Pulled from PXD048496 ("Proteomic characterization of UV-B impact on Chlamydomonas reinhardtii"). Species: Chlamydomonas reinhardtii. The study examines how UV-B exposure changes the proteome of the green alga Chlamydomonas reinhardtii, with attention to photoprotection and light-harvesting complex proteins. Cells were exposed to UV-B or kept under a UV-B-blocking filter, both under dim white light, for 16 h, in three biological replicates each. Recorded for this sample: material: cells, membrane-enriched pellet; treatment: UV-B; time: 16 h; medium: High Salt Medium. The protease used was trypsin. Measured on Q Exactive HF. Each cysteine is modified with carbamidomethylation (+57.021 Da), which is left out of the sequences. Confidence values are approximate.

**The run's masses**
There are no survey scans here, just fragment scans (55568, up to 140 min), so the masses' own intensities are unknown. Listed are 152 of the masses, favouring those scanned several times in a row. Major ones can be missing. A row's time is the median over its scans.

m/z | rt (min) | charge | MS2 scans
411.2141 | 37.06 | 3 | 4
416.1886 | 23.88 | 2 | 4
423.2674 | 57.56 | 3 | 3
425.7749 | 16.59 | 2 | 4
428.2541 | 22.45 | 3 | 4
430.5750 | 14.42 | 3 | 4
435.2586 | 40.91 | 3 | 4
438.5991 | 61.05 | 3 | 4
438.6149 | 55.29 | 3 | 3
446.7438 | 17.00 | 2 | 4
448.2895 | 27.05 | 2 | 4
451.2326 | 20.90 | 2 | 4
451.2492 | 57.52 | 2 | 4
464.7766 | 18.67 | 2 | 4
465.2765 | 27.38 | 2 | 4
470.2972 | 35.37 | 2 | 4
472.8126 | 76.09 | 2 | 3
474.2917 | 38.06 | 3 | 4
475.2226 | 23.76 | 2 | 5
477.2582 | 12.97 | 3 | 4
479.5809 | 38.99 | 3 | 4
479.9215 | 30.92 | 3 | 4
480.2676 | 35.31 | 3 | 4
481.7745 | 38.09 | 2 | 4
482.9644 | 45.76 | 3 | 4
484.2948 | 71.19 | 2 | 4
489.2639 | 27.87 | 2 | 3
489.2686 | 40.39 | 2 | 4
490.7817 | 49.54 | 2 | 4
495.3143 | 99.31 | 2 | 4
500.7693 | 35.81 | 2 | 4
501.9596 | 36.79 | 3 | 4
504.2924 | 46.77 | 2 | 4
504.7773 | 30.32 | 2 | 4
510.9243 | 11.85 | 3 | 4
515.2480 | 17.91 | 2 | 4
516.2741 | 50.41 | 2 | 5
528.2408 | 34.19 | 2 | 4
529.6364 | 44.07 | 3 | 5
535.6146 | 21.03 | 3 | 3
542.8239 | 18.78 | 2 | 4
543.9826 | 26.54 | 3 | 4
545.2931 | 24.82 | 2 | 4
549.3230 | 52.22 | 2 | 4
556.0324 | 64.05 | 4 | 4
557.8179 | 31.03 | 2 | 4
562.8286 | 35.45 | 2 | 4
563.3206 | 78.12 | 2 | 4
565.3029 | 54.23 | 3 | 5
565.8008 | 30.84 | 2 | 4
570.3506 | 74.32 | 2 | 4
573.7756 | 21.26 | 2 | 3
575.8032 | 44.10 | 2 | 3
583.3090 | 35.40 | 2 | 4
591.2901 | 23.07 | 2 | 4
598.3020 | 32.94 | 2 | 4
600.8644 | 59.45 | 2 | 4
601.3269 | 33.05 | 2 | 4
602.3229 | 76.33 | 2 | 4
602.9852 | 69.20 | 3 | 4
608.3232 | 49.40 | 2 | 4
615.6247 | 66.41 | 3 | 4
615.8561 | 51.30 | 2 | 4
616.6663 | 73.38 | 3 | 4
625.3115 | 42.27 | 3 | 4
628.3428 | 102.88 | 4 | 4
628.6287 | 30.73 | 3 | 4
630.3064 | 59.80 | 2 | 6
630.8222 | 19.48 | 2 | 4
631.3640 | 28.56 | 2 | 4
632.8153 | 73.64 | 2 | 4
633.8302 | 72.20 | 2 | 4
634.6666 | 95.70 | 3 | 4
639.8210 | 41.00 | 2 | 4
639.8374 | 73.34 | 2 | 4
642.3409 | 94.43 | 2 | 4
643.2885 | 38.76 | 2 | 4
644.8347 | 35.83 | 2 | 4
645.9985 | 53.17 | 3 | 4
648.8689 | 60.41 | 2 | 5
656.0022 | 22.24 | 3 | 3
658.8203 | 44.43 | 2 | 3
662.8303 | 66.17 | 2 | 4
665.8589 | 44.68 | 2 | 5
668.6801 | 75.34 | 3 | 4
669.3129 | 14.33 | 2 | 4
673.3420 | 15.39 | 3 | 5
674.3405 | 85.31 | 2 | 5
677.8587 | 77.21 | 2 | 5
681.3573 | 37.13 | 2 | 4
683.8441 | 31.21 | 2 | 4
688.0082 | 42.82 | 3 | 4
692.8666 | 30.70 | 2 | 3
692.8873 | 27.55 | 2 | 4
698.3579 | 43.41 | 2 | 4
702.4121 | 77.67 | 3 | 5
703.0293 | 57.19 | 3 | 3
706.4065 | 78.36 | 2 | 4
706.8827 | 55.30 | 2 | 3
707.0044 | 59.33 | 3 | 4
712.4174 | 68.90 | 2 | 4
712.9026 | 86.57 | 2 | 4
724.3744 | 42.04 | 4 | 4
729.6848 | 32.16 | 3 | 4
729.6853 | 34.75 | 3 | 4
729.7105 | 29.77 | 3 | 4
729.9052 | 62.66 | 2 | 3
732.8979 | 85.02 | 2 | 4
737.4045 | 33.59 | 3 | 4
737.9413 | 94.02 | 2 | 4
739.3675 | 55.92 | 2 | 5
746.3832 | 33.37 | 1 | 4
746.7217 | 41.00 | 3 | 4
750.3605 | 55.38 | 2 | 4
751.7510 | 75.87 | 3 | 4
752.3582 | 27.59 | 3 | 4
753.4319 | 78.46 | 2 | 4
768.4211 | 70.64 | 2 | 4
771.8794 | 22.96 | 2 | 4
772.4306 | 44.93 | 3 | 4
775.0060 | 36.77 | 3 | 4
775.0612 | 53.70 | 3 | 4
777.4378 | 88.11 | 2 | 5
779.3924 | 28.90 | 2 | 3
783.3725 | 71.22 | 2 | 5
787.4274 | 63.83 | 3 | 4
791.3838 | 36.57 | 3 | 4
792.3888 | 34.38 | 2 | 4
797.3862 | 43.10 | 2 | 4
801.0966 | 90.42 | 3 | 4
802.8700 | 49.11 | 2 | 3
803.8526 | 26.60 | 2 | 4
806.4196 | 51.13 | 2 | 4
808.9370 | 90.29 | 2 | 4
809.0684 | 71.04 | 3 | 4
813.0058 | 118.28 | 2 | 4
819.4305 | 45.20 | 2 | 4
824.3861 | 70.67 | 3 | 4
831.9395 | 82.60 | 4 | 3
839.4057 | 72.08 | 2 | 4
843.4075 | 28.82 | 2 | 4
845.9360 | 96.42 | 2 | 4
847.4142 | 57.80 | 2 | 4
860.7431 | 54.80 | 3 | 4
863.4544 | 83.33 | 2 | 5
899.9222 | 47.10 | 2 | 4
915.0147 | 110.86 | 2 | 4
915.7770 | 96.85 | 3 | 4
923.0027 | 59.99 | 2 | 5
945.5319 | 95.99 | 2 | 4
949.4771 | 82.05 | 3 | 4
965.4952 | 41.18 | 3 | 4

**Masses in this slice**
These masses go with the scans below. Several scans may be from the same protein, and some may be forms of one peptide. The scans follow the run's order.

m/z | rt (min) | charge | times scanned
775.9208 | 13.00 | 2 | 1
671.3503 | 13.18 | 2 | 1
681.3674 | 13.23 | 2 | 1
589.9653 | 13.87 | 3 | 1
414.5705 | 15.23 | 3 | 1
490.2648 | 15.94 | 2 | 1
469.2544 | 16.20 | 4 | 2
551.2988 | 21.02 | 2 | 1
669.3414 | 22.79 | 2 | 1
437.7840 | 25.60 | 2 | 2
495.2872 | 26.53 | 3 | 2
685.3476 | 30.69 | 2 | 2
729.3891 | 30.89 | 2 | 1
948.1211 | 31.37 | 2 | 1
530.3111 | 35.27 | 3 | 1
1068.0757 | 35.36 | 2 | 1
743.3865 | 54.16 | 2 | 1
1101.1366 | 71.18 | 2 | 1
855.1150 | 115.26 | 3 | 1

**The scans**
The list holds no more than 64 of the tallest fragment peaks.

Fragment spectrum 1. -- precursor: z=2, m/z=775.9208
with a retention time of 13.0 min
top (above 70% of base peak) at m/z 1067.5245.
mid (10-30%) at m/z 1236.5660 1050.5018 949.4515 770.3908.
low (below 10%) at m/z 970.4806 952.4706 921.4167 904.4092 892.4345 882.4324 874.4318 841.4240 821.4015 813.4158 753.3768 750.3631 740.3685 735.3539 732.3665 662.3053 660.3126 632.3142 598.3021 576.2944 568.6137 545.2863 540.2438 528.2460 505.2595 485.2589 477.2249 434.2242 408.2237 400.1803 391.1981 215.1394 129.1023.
Assigned peaks: [(408.2237, "y3+ +NFK"), (545.2863, "y4+ +H"), (770.3908, "y6+ +PQ"), (841.4240, "y7+ +A"), (970.4806, "y8+ +E"), (1067.5245, "y9+ +P"), (129.1023, "y1-H2O+"), (391.1981, "y3-NH3+"), (528.2460, "y4-NH3+"), (753.3768, "y6-NH3+"), (952.4706, "y8-H2O+"), (477.2249, "y8-NH3++"), (1050.5018, "y9-NH3+"), (215.1394, "a2+"), (660.3126, "int. PEAPQH")]
Putative IDs:
* EIIKPEAPQHNFK: firm
Protein: CBS domain-containing protein (CHLRE_12g528000v5, A8J5B8)
Probable second peptide in the scan: AAVADATGAASSAATDAK (2+, m/z 774.88): y4+ 434.2242, y5+ 505.2595, y6+ 576.2944, y8+ 750.3631, y9+ 821.4015, y10+ 892.4345, y11+ 949.4515, y14+ 1236.5660

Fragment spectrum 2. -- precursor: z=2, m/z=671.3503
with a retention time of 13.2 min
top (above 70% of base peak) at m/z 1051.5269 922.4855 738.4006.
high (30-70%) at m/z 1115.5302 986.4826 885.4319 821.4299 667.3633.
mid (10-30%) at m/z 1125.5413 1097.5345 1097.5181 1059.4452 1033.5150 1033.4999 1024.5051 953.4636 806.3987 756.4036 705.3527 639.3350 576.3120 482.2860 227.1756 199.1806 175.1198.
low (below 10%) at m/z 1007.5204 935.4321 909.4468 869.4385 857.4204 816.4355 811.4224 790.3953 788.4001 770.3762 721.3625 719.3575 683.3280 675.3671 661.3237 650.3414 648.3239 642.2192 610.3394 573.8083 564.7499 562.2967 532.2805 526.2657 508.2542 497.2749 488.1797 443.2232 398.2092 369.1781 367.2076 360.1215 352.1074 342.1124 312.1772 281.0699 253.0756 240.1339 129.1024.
Assigned peaks: [(175.1198, "y1+ +R"), (312.1772, "y2+ +H"), (482.2860, "y4+ +GL"), (610.3394, "y5+ +Q"), (667.3633, "y6+ +G"), (738.4006, "y7+ +A"), (885.4319, "y8+ +M(+15.99)"), (443.2232, "y8++"), (986.4826, "y9+ +T"), (1115.5302, "y10+ +E"), (227.1756, "b2+ +LL"), (650.3414, "y6-NH3+"), (721.3625, "y7-NH3+"), (922.4855, "y9-CH4SO+"), (1051.5269, "y10-CH4SO+"), (1097.5181, "y10-H2O+"), (199.1806, "a2+")]
Putative IDs:
* LLETM(+15.99)AGQGLHR: firm
Protein: CBS domain-containing protein (CHLRE_12g528000v5, A8J5B8)

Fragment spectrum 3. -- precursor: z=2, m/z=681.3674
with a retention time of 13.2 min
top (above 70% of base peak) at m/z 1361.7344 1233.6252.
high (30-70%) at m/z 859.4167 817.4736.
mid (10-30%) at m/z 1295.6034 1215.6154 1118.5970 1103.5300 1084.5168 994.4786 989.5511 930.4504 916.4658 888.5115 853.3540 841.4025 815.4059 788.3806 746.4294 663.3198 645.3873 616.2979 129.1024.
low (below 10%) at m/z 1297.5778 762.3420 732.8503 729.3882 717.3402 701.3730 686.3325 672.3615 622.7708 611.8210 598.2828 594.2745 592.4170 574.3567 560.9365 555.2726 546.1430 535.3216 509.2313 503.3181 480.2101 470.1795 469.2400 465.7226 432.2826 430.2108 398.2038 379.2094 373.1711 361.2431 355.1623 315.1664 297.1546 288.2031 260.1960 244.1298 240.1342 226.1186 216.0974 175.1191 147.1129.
Assigned peaks: [(147.1129, "y1+ +K"), (260.1960, "y2+ +L"), (361.2431, "y3+ +T"), (432.2826, "y4+ +A"), (503.3181, "y5+ +A"), (574.3567, "y6+ +A"), (645.3873, "y7+ +A"), (746.4294, "y8+ +T"), (817.4736, "y9+ +A"), (888.5115, "y10+ +A"), (989.5511, "y11+ +T"), (1118.5970, "y12+ +E"), (1233.6252, "y13+ +D"), (244.1298, "b2+ +KD"), (373.1711, "b3+ +E"), (616.2979, "b6+ +TAA"), (717.3402, "b7+ +T"), (788.3806, "b8+ +A"), (859.4167, "b9+ +A"), (430.2108, "b9++"), (930.4504, "b10+ +A"), (465.7226, "b10++"), (1215.6154, "b13+ +ATL"), (129.1024, "y1-H2O+"), (226.1186, "b2-H2O+"), (355.1623, "b3-H2O+"), (598.2828, "b6-H2O+"), (841.4025, "b9-H2O+"), (1084.5168, "b12-H2O+"), (672.3615, "precursor-H2O++"), (315.1664, "int. AATA")]
Putative IDs:
* KDETAATAAAATLK: firm
Protein: Uncharacterized protein (CHLRE_06g290350v5, A0A2K3DQ98)

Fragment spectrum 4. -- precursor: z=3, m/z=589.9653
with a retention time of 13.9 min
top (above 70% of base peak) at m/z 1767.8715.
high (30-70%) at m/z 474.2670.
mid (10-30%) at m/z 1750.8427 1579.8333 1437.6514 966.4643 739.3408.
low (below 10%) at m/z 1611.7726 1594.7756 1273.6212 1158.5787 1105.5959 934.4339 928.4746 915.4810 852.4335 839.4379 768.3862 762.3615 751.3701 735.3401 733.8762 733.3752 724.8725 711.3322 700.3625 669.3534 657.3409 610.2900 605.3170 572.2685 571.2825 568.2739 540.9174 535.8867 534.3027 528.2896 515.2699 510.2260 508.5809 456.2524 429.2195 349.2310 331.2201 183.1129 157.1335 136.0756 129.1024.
Assigned peaks: [(331.2201, "y2+ +RR"), (515.2699, "y8++"), (1158.5787, "y9+ +E"), (1273.6212, "y10+ +D"), (610.2900, "b5+"), (739.3408, "b6+ +E"), (852.4335, "b7+ +L"), (966.4643, "b8+ +N"), (1437.6514, "b12+"), (429.2195, "y3-NH3+"), (528.2896, "y4-NH3+"), (657.3409, "y5-NH3+"), (571.2825, "y9-NH3++"), (183.1129, "a2+"), (1767.8715, "precursor+")]
Putative IDs:
* (-17.03)-QVQRDELNQEVDRR: good
Protein: BRO1 domain-containing protein (CHLRE_01g004350v5, A0A2K3E4X9)

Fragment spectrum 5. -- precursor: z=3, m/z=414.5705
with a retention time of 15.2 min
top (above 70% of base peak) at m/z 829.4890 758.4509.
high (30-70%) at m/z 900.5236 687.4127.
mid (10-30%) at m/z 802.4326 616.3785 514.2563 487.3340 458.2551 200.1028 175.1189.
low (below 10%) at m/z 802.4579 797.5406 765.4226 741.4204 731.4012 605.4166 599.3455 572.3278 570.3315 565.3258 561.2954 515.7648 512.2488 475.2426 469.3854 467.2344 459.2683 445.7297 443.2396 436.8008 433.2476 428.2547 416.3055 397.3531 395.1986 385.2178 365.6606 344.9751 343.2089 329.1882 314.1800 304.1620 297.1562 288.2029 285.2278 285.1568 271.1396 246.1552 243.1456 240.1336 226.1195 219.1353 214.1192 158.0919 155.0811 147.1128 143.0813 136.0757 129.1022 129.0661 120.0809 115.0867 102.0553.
Assigned peaks: [(175.1189, "y1+ +R"), (487.3340, "y4+ +ALK"), (616.3785, "y5+ +E"), (687.4127, "y6+ +A"), (758.4509, "y7+ +A"), (829.4890, "y8+ +A"), (900.5236, "y9+ +A"), (143.0813, "b2+ +AA"), (200.1028, "b3+ +G"), (271.1396, "b4+ +A"), (158.0919, "y1-NH3+"), (599.3455, "y5-NH3+"), (741.4204, "y7-NH3+"), (395.1986, "b6-H2O+"), (115.0867, "a2+"), (243.1456, "a4+"), (129.0661, "int. AG"), (214.1192, "int. AAA"), (285.1568, "int. AAAA"), (102.0553, "E immonium")]
Putative IDs:
* AAGAAAAAAEALKR: firm
Protein: Uncharacterized protein (CHLRE_01g012350v5, A0A2K3E5I9)

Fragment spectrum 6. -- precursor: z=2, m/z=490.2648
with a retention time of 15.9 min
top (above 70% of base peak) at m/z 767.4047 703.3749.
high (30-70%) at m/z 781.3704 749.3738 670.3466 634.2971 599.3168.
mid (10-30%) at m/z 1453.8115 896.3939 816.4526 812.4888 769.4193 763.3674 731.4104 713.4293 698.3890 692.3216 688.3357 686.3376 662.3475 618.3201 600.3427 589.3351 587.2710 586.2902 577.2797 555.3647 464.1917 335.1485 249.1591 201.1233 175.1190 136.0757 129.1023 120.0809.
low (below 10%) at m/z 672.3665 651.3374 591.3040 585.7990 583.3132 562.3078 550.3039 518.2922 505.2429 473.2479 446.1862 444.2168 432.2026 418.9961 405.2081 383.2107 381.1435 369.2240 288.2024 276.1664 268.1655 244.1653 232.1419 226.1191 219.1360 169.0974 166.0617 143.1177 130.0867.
Assigned peaks: [(175.1190, "y1+ +R"), (276.1664, "y2+ +T"), (405.2081, "y3+ +E"), (518.2922, "y4+ +I"), (589.3351, "y5+ +A"), (703.3749, "y6+ +N"), (816.4526, "y7+ +L"), (249.1591, "a2+"), (136.0757, "Y immonium")]
Putative IDs:
* YLNAIETR: firm
Protein: BRO1 domain-containing protein (CHLRE_01g004350v5, A0A2K3E4X9)

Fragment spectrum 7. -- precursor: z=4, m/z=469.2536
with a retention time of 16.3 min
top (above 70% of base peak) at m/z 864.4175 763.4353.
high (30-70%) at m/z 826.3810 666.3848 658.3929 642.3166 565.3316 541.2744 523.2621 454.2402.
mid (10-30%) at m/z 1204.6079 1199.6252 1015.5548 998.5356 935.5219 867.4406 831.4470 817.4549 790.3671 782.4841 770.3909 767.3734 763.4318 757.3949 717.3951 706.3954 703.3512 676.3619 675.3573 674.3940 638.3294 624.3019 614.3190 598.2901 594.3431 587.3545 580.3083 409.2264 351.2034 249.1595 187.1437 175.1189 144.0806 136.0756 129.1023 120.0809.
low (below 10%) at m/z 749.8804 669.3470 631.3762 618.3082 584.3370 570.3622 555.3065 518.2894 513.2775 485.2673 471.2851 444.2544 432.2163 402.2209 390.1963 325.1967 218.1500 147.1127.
Assigned peaks: [(147.1127, "y1+ +K"), (218.1500, "y2+ +A"), (390.1963, "y4+ +GD"), (518.2894, "y5+ +K"), (631.3762, "y6+ +L"), (817.4549, "y7+ +W"), (409.2264, "y7++"), (1199.6252, "y11+"), (675.3573, "b6+"), (129.1023, "y1-H2O+")]
Putative IDs:
* VHTVTHPGDLWLKGDAK: good
Protein: CBS domain-containing protein (CHLRE_12g528000v5, A8J5B8)

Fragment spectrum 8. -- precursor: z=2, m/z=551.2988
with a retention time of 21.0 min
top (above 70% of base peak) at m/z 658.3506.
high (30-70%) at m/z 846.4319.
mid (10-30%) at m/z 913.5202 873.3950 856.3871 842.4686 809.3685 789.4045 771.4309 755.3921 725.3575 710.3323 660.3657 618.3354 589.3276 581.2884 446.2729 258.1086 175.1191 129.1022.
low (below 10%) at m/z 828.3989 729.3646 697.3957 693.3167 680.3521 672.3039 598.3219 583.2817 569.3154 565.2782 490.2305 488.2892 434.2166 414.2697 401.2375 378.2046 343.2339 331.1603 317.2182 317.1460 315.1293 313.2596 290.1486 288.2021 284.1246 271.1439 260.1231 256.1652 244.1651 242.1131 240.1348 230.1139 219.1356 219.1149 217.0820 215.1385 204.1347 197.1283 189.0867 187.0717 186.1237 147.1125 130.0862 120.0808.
Assigned peaks: [(175.1191, "y1+ +R"), (446.2729, "y4+ +ALS"), (658.3506, "y6+ +PD"), (771.4309, "y7+ +L"), (842.4686, "y8+ +A"), (913.5202, "y9+ +A"), (189.0867, "b2+ +TS"), (260.1231, "b3+ +A"), (331.1603, "b4+ +A"), (242.1131, "b3-H2O+"), (230.1139, "int. SAA"), (256.1652, "int. AAL"), (284.1246, "int. PDA")]
Putative IDs:
* TSAALPDALSR: firm
Protein: BRO1 domain-containing protein (CHLRE_01g004350v5, A0A2K3E4X9)

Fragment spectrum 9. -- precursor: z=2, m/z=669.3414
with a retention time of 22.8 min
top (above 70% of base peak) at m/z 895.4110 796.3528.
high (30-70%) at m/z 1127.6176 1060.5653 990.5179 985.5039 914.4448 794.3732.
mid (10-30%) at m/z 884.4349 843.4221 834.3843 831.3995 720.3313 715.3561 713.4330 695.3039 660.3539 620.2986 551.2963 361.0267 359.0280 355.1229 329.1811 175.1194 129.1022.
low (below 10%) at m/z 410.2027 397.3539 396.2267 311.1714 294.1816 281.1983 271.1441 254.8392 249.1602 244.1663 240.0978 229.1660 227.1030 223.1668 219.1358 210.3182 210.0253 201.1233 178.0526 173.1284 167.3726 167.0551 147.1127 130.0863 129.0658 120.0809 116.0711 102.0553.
Assigned peaks: [(147.1127, "y1+ +K"), (294.1816, "y2+ +F"), (695.3039, "y7+"), (796.3528, "y8+ +T"), (895.4110, "y9+ +V"), (201.1233, "b2+ +IS"), (329.1811, "b3+ +Q"), (129.1022, "y1-H2O+"), (130.0863, "y1-NH3+"), (311.1714, "b3-H2O+"), (173.1284, "a2+"), (120.0809, "F immonium")]
Putative IDs:
* ISQLVTGGDGDFK selected as M+1: firm
Protein: Pherophorin domain-containing protein (CHLRE_02g142650v5, A0A2K3E425)

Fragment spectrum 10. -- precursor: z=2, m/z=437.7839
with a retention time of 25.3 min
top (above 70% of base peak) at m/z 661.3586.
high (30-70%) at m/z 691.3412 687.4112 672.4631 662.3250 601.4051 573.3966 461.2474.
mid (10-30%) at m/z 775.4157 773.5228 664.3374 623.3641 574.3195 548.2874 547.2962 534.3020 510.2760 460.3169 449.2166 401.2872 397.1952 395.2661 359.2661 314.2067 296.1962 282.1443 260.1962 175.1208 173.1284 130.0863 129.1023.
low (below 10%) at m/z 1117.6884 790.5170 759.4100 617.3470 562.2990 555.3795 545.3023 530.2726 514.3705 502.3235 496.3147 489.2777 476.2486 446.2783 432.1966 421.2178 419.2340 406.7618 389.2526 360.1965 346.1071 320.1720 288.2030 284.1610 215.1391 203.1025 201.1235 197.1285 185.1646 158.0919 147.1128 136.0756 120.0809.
Assigned peaks: [(147.1128, "y1+ +K"), (260.1962, "y2+ +I"), (359.2661, "y3+ +V"), (460.3169, "y4+ +T"), (573.3966, "y5+ +L"), (672.4631, "y6+ +V"), (773.5228, "y7+ +T"), (203.1025, "b2+ +TT"), (129.1023, "y1-H2O+"), (130.0863, "y1-NH3+"), (555.3795, "y5-H2O+"), (284.1610, "b3-H2O+"), (296.1962, "int. TVL-H2O"), (314.2067, "int. TVL")]
Putative IDs:
* TTVLTVIK: firm
Protein: CBS domain-containing protein (CHLRE_12g528000v5, A8J5B8)

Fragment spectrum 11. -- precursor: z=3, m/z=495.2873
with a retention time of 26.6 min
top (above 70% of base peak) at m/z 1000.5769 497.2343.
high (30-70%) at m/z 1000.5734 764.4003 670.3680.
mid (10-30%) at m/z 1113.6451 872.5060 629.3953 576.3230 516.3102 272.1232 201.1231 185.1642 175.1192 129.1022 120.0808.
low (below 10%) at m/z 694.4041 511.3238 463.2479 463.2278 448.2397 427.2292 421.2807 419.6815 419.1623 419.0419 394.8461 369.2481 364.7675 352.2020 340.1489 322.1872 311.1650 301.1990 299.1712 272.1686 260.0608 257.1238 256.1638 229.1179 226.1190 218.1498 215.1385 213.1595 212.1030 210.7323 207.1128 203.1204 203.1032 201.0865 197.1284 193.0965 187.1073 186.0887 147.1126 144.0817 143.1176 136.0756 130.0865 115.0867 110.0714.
Assigned peaks: [(147.1126, "y1+ +K"), (218.1498, "y2+ +A"), (516.3102, "y5+ +NAI"), (629.3953, "y6+ +L"), (872.5060, "y8+ +DK"), (1000.5769, "y10+ +GA"), (1113.6451, "y11+ +L"), (272.1232, "b3+ +AAE"), (129.1022, "y1-H2O+"), (130.0865, "y1-NH3+"), (201.1231, "y2-NH3+"), (115.0867, "a2+"), (256.1638, "int. AIA"), (299.1712, "int. LNA")]
Putative IDs:
* AAEVLGADKLNAIAK: firm
Protein: Uncharacterized protein (CHLRE_01g012350v5, A0A2K3E5I9)

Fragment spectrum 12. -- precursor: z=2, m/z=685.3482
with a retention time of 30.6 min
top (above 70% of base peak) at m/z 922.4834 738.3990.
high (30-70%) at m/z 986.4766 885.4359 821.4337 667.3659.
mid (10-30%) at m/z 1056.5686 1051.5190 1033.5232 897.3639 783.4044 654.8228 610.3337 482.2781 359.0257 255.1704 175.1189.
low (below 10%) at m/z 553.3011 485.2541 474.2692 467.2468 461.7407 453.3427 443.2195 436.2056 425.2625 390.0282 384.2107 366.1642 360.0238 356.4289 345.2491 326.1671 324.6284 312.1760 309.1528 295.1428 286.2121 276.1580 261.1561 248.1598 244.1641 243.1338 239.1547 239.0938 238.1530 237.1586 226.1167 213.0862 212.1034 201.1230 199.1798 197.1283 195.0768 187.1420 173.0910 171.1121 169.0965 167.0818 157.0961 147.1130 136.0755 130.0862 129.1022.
Against scan 2, the neutral mass is about 28.00 Da heavier. Shared peaks include that scan's y2+, y4+, y5+, y6+, y7+, y8+, y8++ and y9+. Moved by the same mass: that scan's b2+ to 255.1704.
Assigned peaks: [(175.1189, "y1+ +R"), (312.1760, "y2+ +H"), (425.2625, "y3+ +L"), (482.2781, "y4+ +G"), (610.3337, "y5+ +Q"), (667.3659, "y6+ +G"), (738.3990, "y7+ +A"), (885.4359, "y8+ +M(+15.99)"), (443.2195, "y8++"), (986.4766, "y9+ +T"), (255.1704, "b2+ +(+27.99)-LL"), (384.2107, "b3+ +E"), (485.2541, "b4+ +T"), (821.4337, "y8-CH4SO+"), (922.4834, "y9-CH4SO+"), (1051.5190, "y10-CH4SO+"), (237.1586, "b2-H2O+"), (467.2468, "b4-H2O+"), (171.1121, "int. GL"), (243.1338, "int. LE")]
Putative IDs:
* (+27.99)-LLETM(+15.99)AGQGLHR: good
Protein: CBS domain-containing protein (CHLRE_12g528000v5, A8J5B8)

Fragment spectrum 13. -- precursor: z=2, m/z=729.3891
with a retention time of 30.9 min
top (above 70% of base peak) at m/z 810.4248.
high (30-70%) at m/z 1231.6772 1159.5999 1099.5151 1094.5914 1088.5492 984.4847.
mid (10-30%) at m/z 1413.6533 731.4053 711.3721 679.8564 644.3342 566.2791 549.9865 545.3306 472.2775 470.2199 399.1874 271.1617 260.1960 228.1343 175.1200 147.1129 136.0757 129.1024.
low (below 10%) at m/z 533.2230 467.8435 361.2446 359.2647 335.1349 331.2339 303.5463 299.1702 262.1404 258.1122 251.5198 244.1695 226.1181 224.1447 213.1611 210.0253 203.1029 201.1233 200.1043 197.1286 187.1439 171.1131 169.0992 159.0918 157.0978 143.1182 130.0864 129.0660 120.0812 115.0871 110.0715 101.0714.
Assigned peaks: [(147.1129, "y1+ +K"), (260.1960, "y2+ +L"), (359.2647, "y3+ +V"), (545.3306, "y5+ +AD"), (731.4053, "y6+ +W"), (1159.5999, "y10+"), (644.3342, "y12++ +GA"), (679.8564, "y13++ +A"), (171.1131, "b2+ +VA"), (228.1343, "b3+ +G"), (299.1702, "b4+ +A"), (984.4847, "b10+"), (1099.5151, "b11+ +D"), (129.1024, "y1-H2O+"), (130.0864, "y1-NH3+"), (143.1182, "a2+"), (101.0714, "int. AG-CO"), (129.0660, "int. AG"), (200.1043, "int. AGA"), (213.1611, "int. VL"), (159.0918, "W immonium")]
Putative IDs:
* VAGAADNKWADVLK: firm
Protein: CBS domain-containing protein (CHLRE_12g528000v5, A8J5B8)

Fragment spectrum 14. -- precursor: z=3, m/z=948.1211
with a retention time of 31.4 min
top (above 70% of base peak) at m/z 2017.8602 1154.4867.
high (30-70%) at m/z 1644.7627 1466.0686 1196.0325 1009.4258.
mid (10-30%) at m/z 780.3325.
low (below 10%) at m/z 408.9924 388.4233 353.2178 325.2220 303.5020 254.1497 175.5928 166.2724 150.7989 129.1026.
Assigned peaks: [(780.3325, "y7+"), (1154.4867, "y10+ +PNY"), (2017.8602, "y19+"), (1009.4258, "y19++"), (254.1497, "b3+ +VPG"), (353.2178, "b4+ +V"), (325.2220, "a4+")]
Putative IDs:
* VPGVVATTVGYTGGADKNPNYDSVCSGR selected as M+1: tentative
Protein: peptide-methionine (S)-S-oxide reductase (CHLRE_08g380300v5, A0A2K3DI00), if the peptide is right

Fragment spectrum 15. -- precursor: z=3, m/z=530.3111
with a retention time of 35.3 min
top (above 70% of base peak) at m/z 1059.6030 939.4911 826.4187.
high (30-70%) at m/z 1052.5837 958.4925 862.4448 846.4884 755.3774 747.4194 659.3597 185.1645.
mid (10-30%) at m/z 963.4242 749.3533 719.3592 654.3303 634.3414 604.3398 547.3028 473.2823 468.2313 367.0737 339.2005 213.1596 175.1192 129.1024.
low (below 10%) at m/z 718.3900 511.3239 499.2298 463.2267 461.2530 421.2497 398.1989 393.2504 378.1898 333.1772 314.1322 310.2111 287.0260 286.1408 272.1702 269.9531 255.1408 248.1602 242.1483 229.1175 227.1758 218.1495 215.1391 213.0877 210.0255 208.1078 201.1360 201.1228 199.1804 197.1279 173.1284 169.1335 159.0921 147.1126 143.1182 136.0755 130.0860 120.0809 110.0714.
Assigned peaks: [(175.1192, "y1+ +R"), (272.1702, "y2+ +P"), (654.3303, "y6+"), (755.3774, "y7+ +T"), (378.1898, "y7++"), (826.4187, "y8+ +A"), (939.4911, "y9+ +L"), (1052.5837, "y10+ +L"), (213.1596, "b2+ +VL"), (255.1408, "y2-NH3+"), (461.2530, "y9-H2O++"), (421.2497, "b4-NH3+"), (185.1645, "a2+"), (169.1335, "int. PV-CO"), (197.1279, "int. PV"), (199.1804, "int. LL-CO"), (227.1758, "int. LL"), (242.1483, "int. LQ"), (310.2111, "int. PVL"), (339.2005, "int. LQP"), (110.0714, "H immonium")]
Putative IDs:
* VLQPVLLATSASHPR: firm
Protein: Uncharacterized protein (CHLRE_01g012350v5, A0A2K3E5I9)

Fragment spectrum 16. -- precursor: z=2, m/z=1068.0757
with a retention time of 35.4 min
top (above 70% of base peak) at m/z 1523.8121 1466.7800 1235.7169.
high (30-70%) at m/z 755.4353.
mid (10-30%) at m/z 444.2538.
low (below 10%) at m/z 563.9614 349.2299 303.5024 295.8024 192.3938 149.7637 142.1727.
Assigned peaks: [(444.2538, "y4+"), (755.4353, "y7+ +PLT"), (1235.7169, "y12+"), (1466.7800, "y15+ +GSS"), (1523.8121, "y16+ +G")]
Putative IDs:
* VAEVAAAGGSSPLAAQPLTPATR: tentative
Protein: Uncharacterized protein (CHLRE_01g012350v5, A0A2K3E5I9), if the peptide is right

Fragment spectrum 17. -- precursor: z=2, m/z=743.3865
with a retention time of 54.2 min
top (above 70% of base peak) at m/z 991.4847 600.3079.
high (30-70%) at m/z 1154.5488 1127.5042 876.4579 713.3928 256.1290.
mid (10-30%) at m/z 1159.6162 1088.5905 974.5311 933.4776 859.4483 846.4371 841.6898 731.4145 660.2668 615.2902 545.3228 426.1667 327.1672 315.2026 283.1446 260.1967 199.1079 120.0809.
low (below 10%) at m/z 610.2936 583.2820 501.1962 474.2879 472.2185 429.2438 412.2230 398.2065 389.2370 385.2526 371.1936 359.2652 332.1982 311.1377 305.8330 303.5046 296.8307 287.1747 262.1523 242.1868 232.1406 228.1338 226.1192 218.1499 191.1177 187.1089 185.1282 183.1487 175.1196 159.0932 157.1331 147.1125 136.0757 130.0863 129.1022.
Against scan 13, the neutral mass is about 27.99 Da heavier. The peaks in common include scan 13's y1+, y2+, y3+, y5+, y6+ and y10+. Shifted by that mass: scan 13's b2+ to 199.1079, b3+ to 256.1290, b4+ to 327.1672, b11+ to 1127.5042.
Assigned peaks: [(147.1125, "y1+ +K"), (260.1967, "y2+ +L"), (359.2652, "y3+ +V"), (474.2879, "y4+ +D"), (545.3228, "y5+ +A"), (731.4145, "y6+ +W"), (1088.5905, "y9+ +DNK"), (1159.6162, "y10+ +A"), (199.1079, "b2+ +(+27.99)-VA"), (256.1290, "b3+ +G"), (327.1672, "b4+ +A"), (398.2065, "b5+ +A"), (1127.5042, "b11+"), (129.1022, "y1-H2O+"), (130.0863, "y1-NH3+"), (242.1868, "y2-H2O+"), (713.3928, "y6-H2O+"), (228.1338, "a3+"), (472.2185, "int. WADV"), (159.0932, "W immonium")]
Putative IDs:
* (+27.99)-VAGAADNKWADVLK: good
Protein: CBS domain-containing protein (CHLRE_12g528000v5, A8J5B8)

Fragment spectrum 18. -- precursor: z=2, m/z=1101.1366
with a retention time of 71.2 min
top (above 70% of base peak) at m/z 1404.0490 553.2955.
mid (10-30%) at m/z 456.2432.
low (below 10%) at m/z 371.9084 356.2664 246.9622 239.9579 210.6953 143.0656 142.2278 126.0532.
Assigned peaks: [(456.2432, "y5+"), (553.2955, "y6+ +P")]
Putative IDs:
* ALLAAPAAPAPVAPAPVAVPPPATA: tentative
Protein: Uncharacterized protein (CHLRE_06g290350v5, A0A2K3DQ98), if the peptide is right

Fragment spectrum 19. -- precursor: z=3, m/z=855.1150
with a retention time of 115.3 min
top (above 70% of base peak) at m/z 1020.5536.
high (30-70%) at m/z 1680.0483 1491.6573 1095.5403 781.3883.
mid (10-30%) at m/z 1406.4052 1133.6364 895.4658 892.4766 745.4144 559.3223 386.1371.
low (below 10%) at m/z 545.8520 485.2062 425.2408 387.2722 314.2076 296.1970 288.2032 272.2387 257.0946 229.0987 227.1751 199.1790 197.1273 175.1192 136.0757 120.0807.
Assigned peaks: [(175.1192, "y1+ +R"), (288.2032, "y2+ +L"), (387.2722, "y3+ +V"), (559.3223, "y5+ +GD"), (745.4144, "y7+ +SV"), (892.4766, "y8+ +F"), (1020.5536, "y10+ +GA"), (1133.6364, "y11+ +L"), (227.1751, "b2+ +IL"), (314.2076, "b3+ +S"), (296.1970, "b3-H2O+"), (199.1790, "a2+"), (197.1273, "int. VP"), (425.2408, "int. PVLD"), (120.0807, "F immonium"), (136.0757, "Y immonium")]
Putative IDs:
* ILSVPVLDDEGEYLGAFSVGDVLR: good
Protein: CBS domain-containing protein (CHLRE_12g528000v5, A8J5B8)

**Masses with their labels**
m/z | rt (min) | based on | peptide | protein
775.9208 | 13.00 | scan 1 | EIIKPEAPQHNFK | CBS domain-containing protein (A8J5B8)
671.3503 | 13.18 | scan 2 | LLETM(+15.99)AGQGLHR | CBS domain-containing protein (A8J5B8)
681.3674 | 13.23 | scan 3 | KDETAATAAAATLK | Uncharacterized protein (A0A2K3DQ98)
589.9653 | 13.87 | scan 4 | (-17.03)-QVQRDELNQEVDRR | BRO1 domain-containing protein (A0A2K3E4X9)
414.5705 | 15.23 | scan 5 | AAGAAAAAAEALKR | Uncharacterized protein (A0A2K3E5I9)
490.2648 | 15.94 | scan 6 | YLNAIETR | BRO1 domain-containing protein (A0A2K3E4X9)
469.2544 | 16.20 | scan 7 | VHTVTHPGDLWLKGDAK | CBS domain-containing protein (A8J5B8)
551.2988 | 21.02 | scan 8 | TSAALPDALSR | BRO1 domain-containing protein (A0A2K3E4X9)
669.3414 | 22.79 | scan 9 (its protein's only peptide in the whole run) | ISQLVTGGDGDFK selected as M+1 | Pherophorin domain-containing protein (A0A2K3E425) (rests on one peptide)
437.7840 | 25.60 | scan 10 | TTVLTVIK | CBS domain-containing protein (A8J5B8)
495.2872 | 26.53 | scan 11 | AAEVLGADKLNAIAK | Uncharacterized protein (A0A2K3E5I9)
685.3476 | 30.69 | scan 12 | (+27.99)-LLETM(+15.99)AGQGLHR | CBS domain-containing protein (A8J5B8)
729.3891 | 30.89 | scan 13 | VAGAADNKWADVLK | CBS domain-containing protein (A8J5B8)
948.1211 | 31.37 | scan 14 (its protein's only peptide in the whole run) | VPGVVATTVGYTGGADKNPNYDSVCSGR selected as M+1 (uncertain) | peptide-methionine (S)-S-oxide reductase (A0A2K3DI00), if the peptide is right (rests on one peptide)
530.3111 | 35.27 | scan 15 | VLQPVLLATSASHPR | Uncharacterized protein (A0A2K3E5I9)
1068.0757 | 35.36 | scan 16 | VAEVAAAGGSSPLAAQPLTPATR (uncertain) | Uncharacterized protein (A0A2K3E5I9), if the peptide is right
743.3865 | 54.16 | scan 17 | (+27.99)-VAGAADNKWADVLK | CBS domain-containing protein (A8J5B8)
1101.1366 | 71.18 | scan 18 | ALLAAPAAPAPVAPAPVAVPPPATA (uncertain) | Uncharacterized protein (A0A2K3DQ98), if the peptide is right
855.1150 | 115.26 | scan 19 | ILSVPVLDDEGEYLGAFSVGDVLR | CBS domain-containing protein (A8J5B8)

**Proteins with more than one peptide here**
- Scans 1, 2, 7, 10, 12, 13, 17 and 19: 6 peptides of CBS domain-containing protein (CHLRE_12g528000v5, A8J5B8). These scans cover residues 52-75, 113-137, 305-318, 334-345 and 367-379 of its 409 residues.
- Scans 4, 6 and 8: 3 peptides of BRO1 domain-containing protein (CHLRE_01g004350v5, A0A2K3E4X9). These scans cover residues 76-83, 417-427 and 706-719 of its 893 residues.
- Scans 5, 11 and 15: 3 peptides of Uncharacterized protein (CHLRE_01g012350v5, A0A2K3E5I9). These scans cover residues 299-313, 1262-1275 and 1283-1297 of its 1513 residues. Scan 16 may belong here too.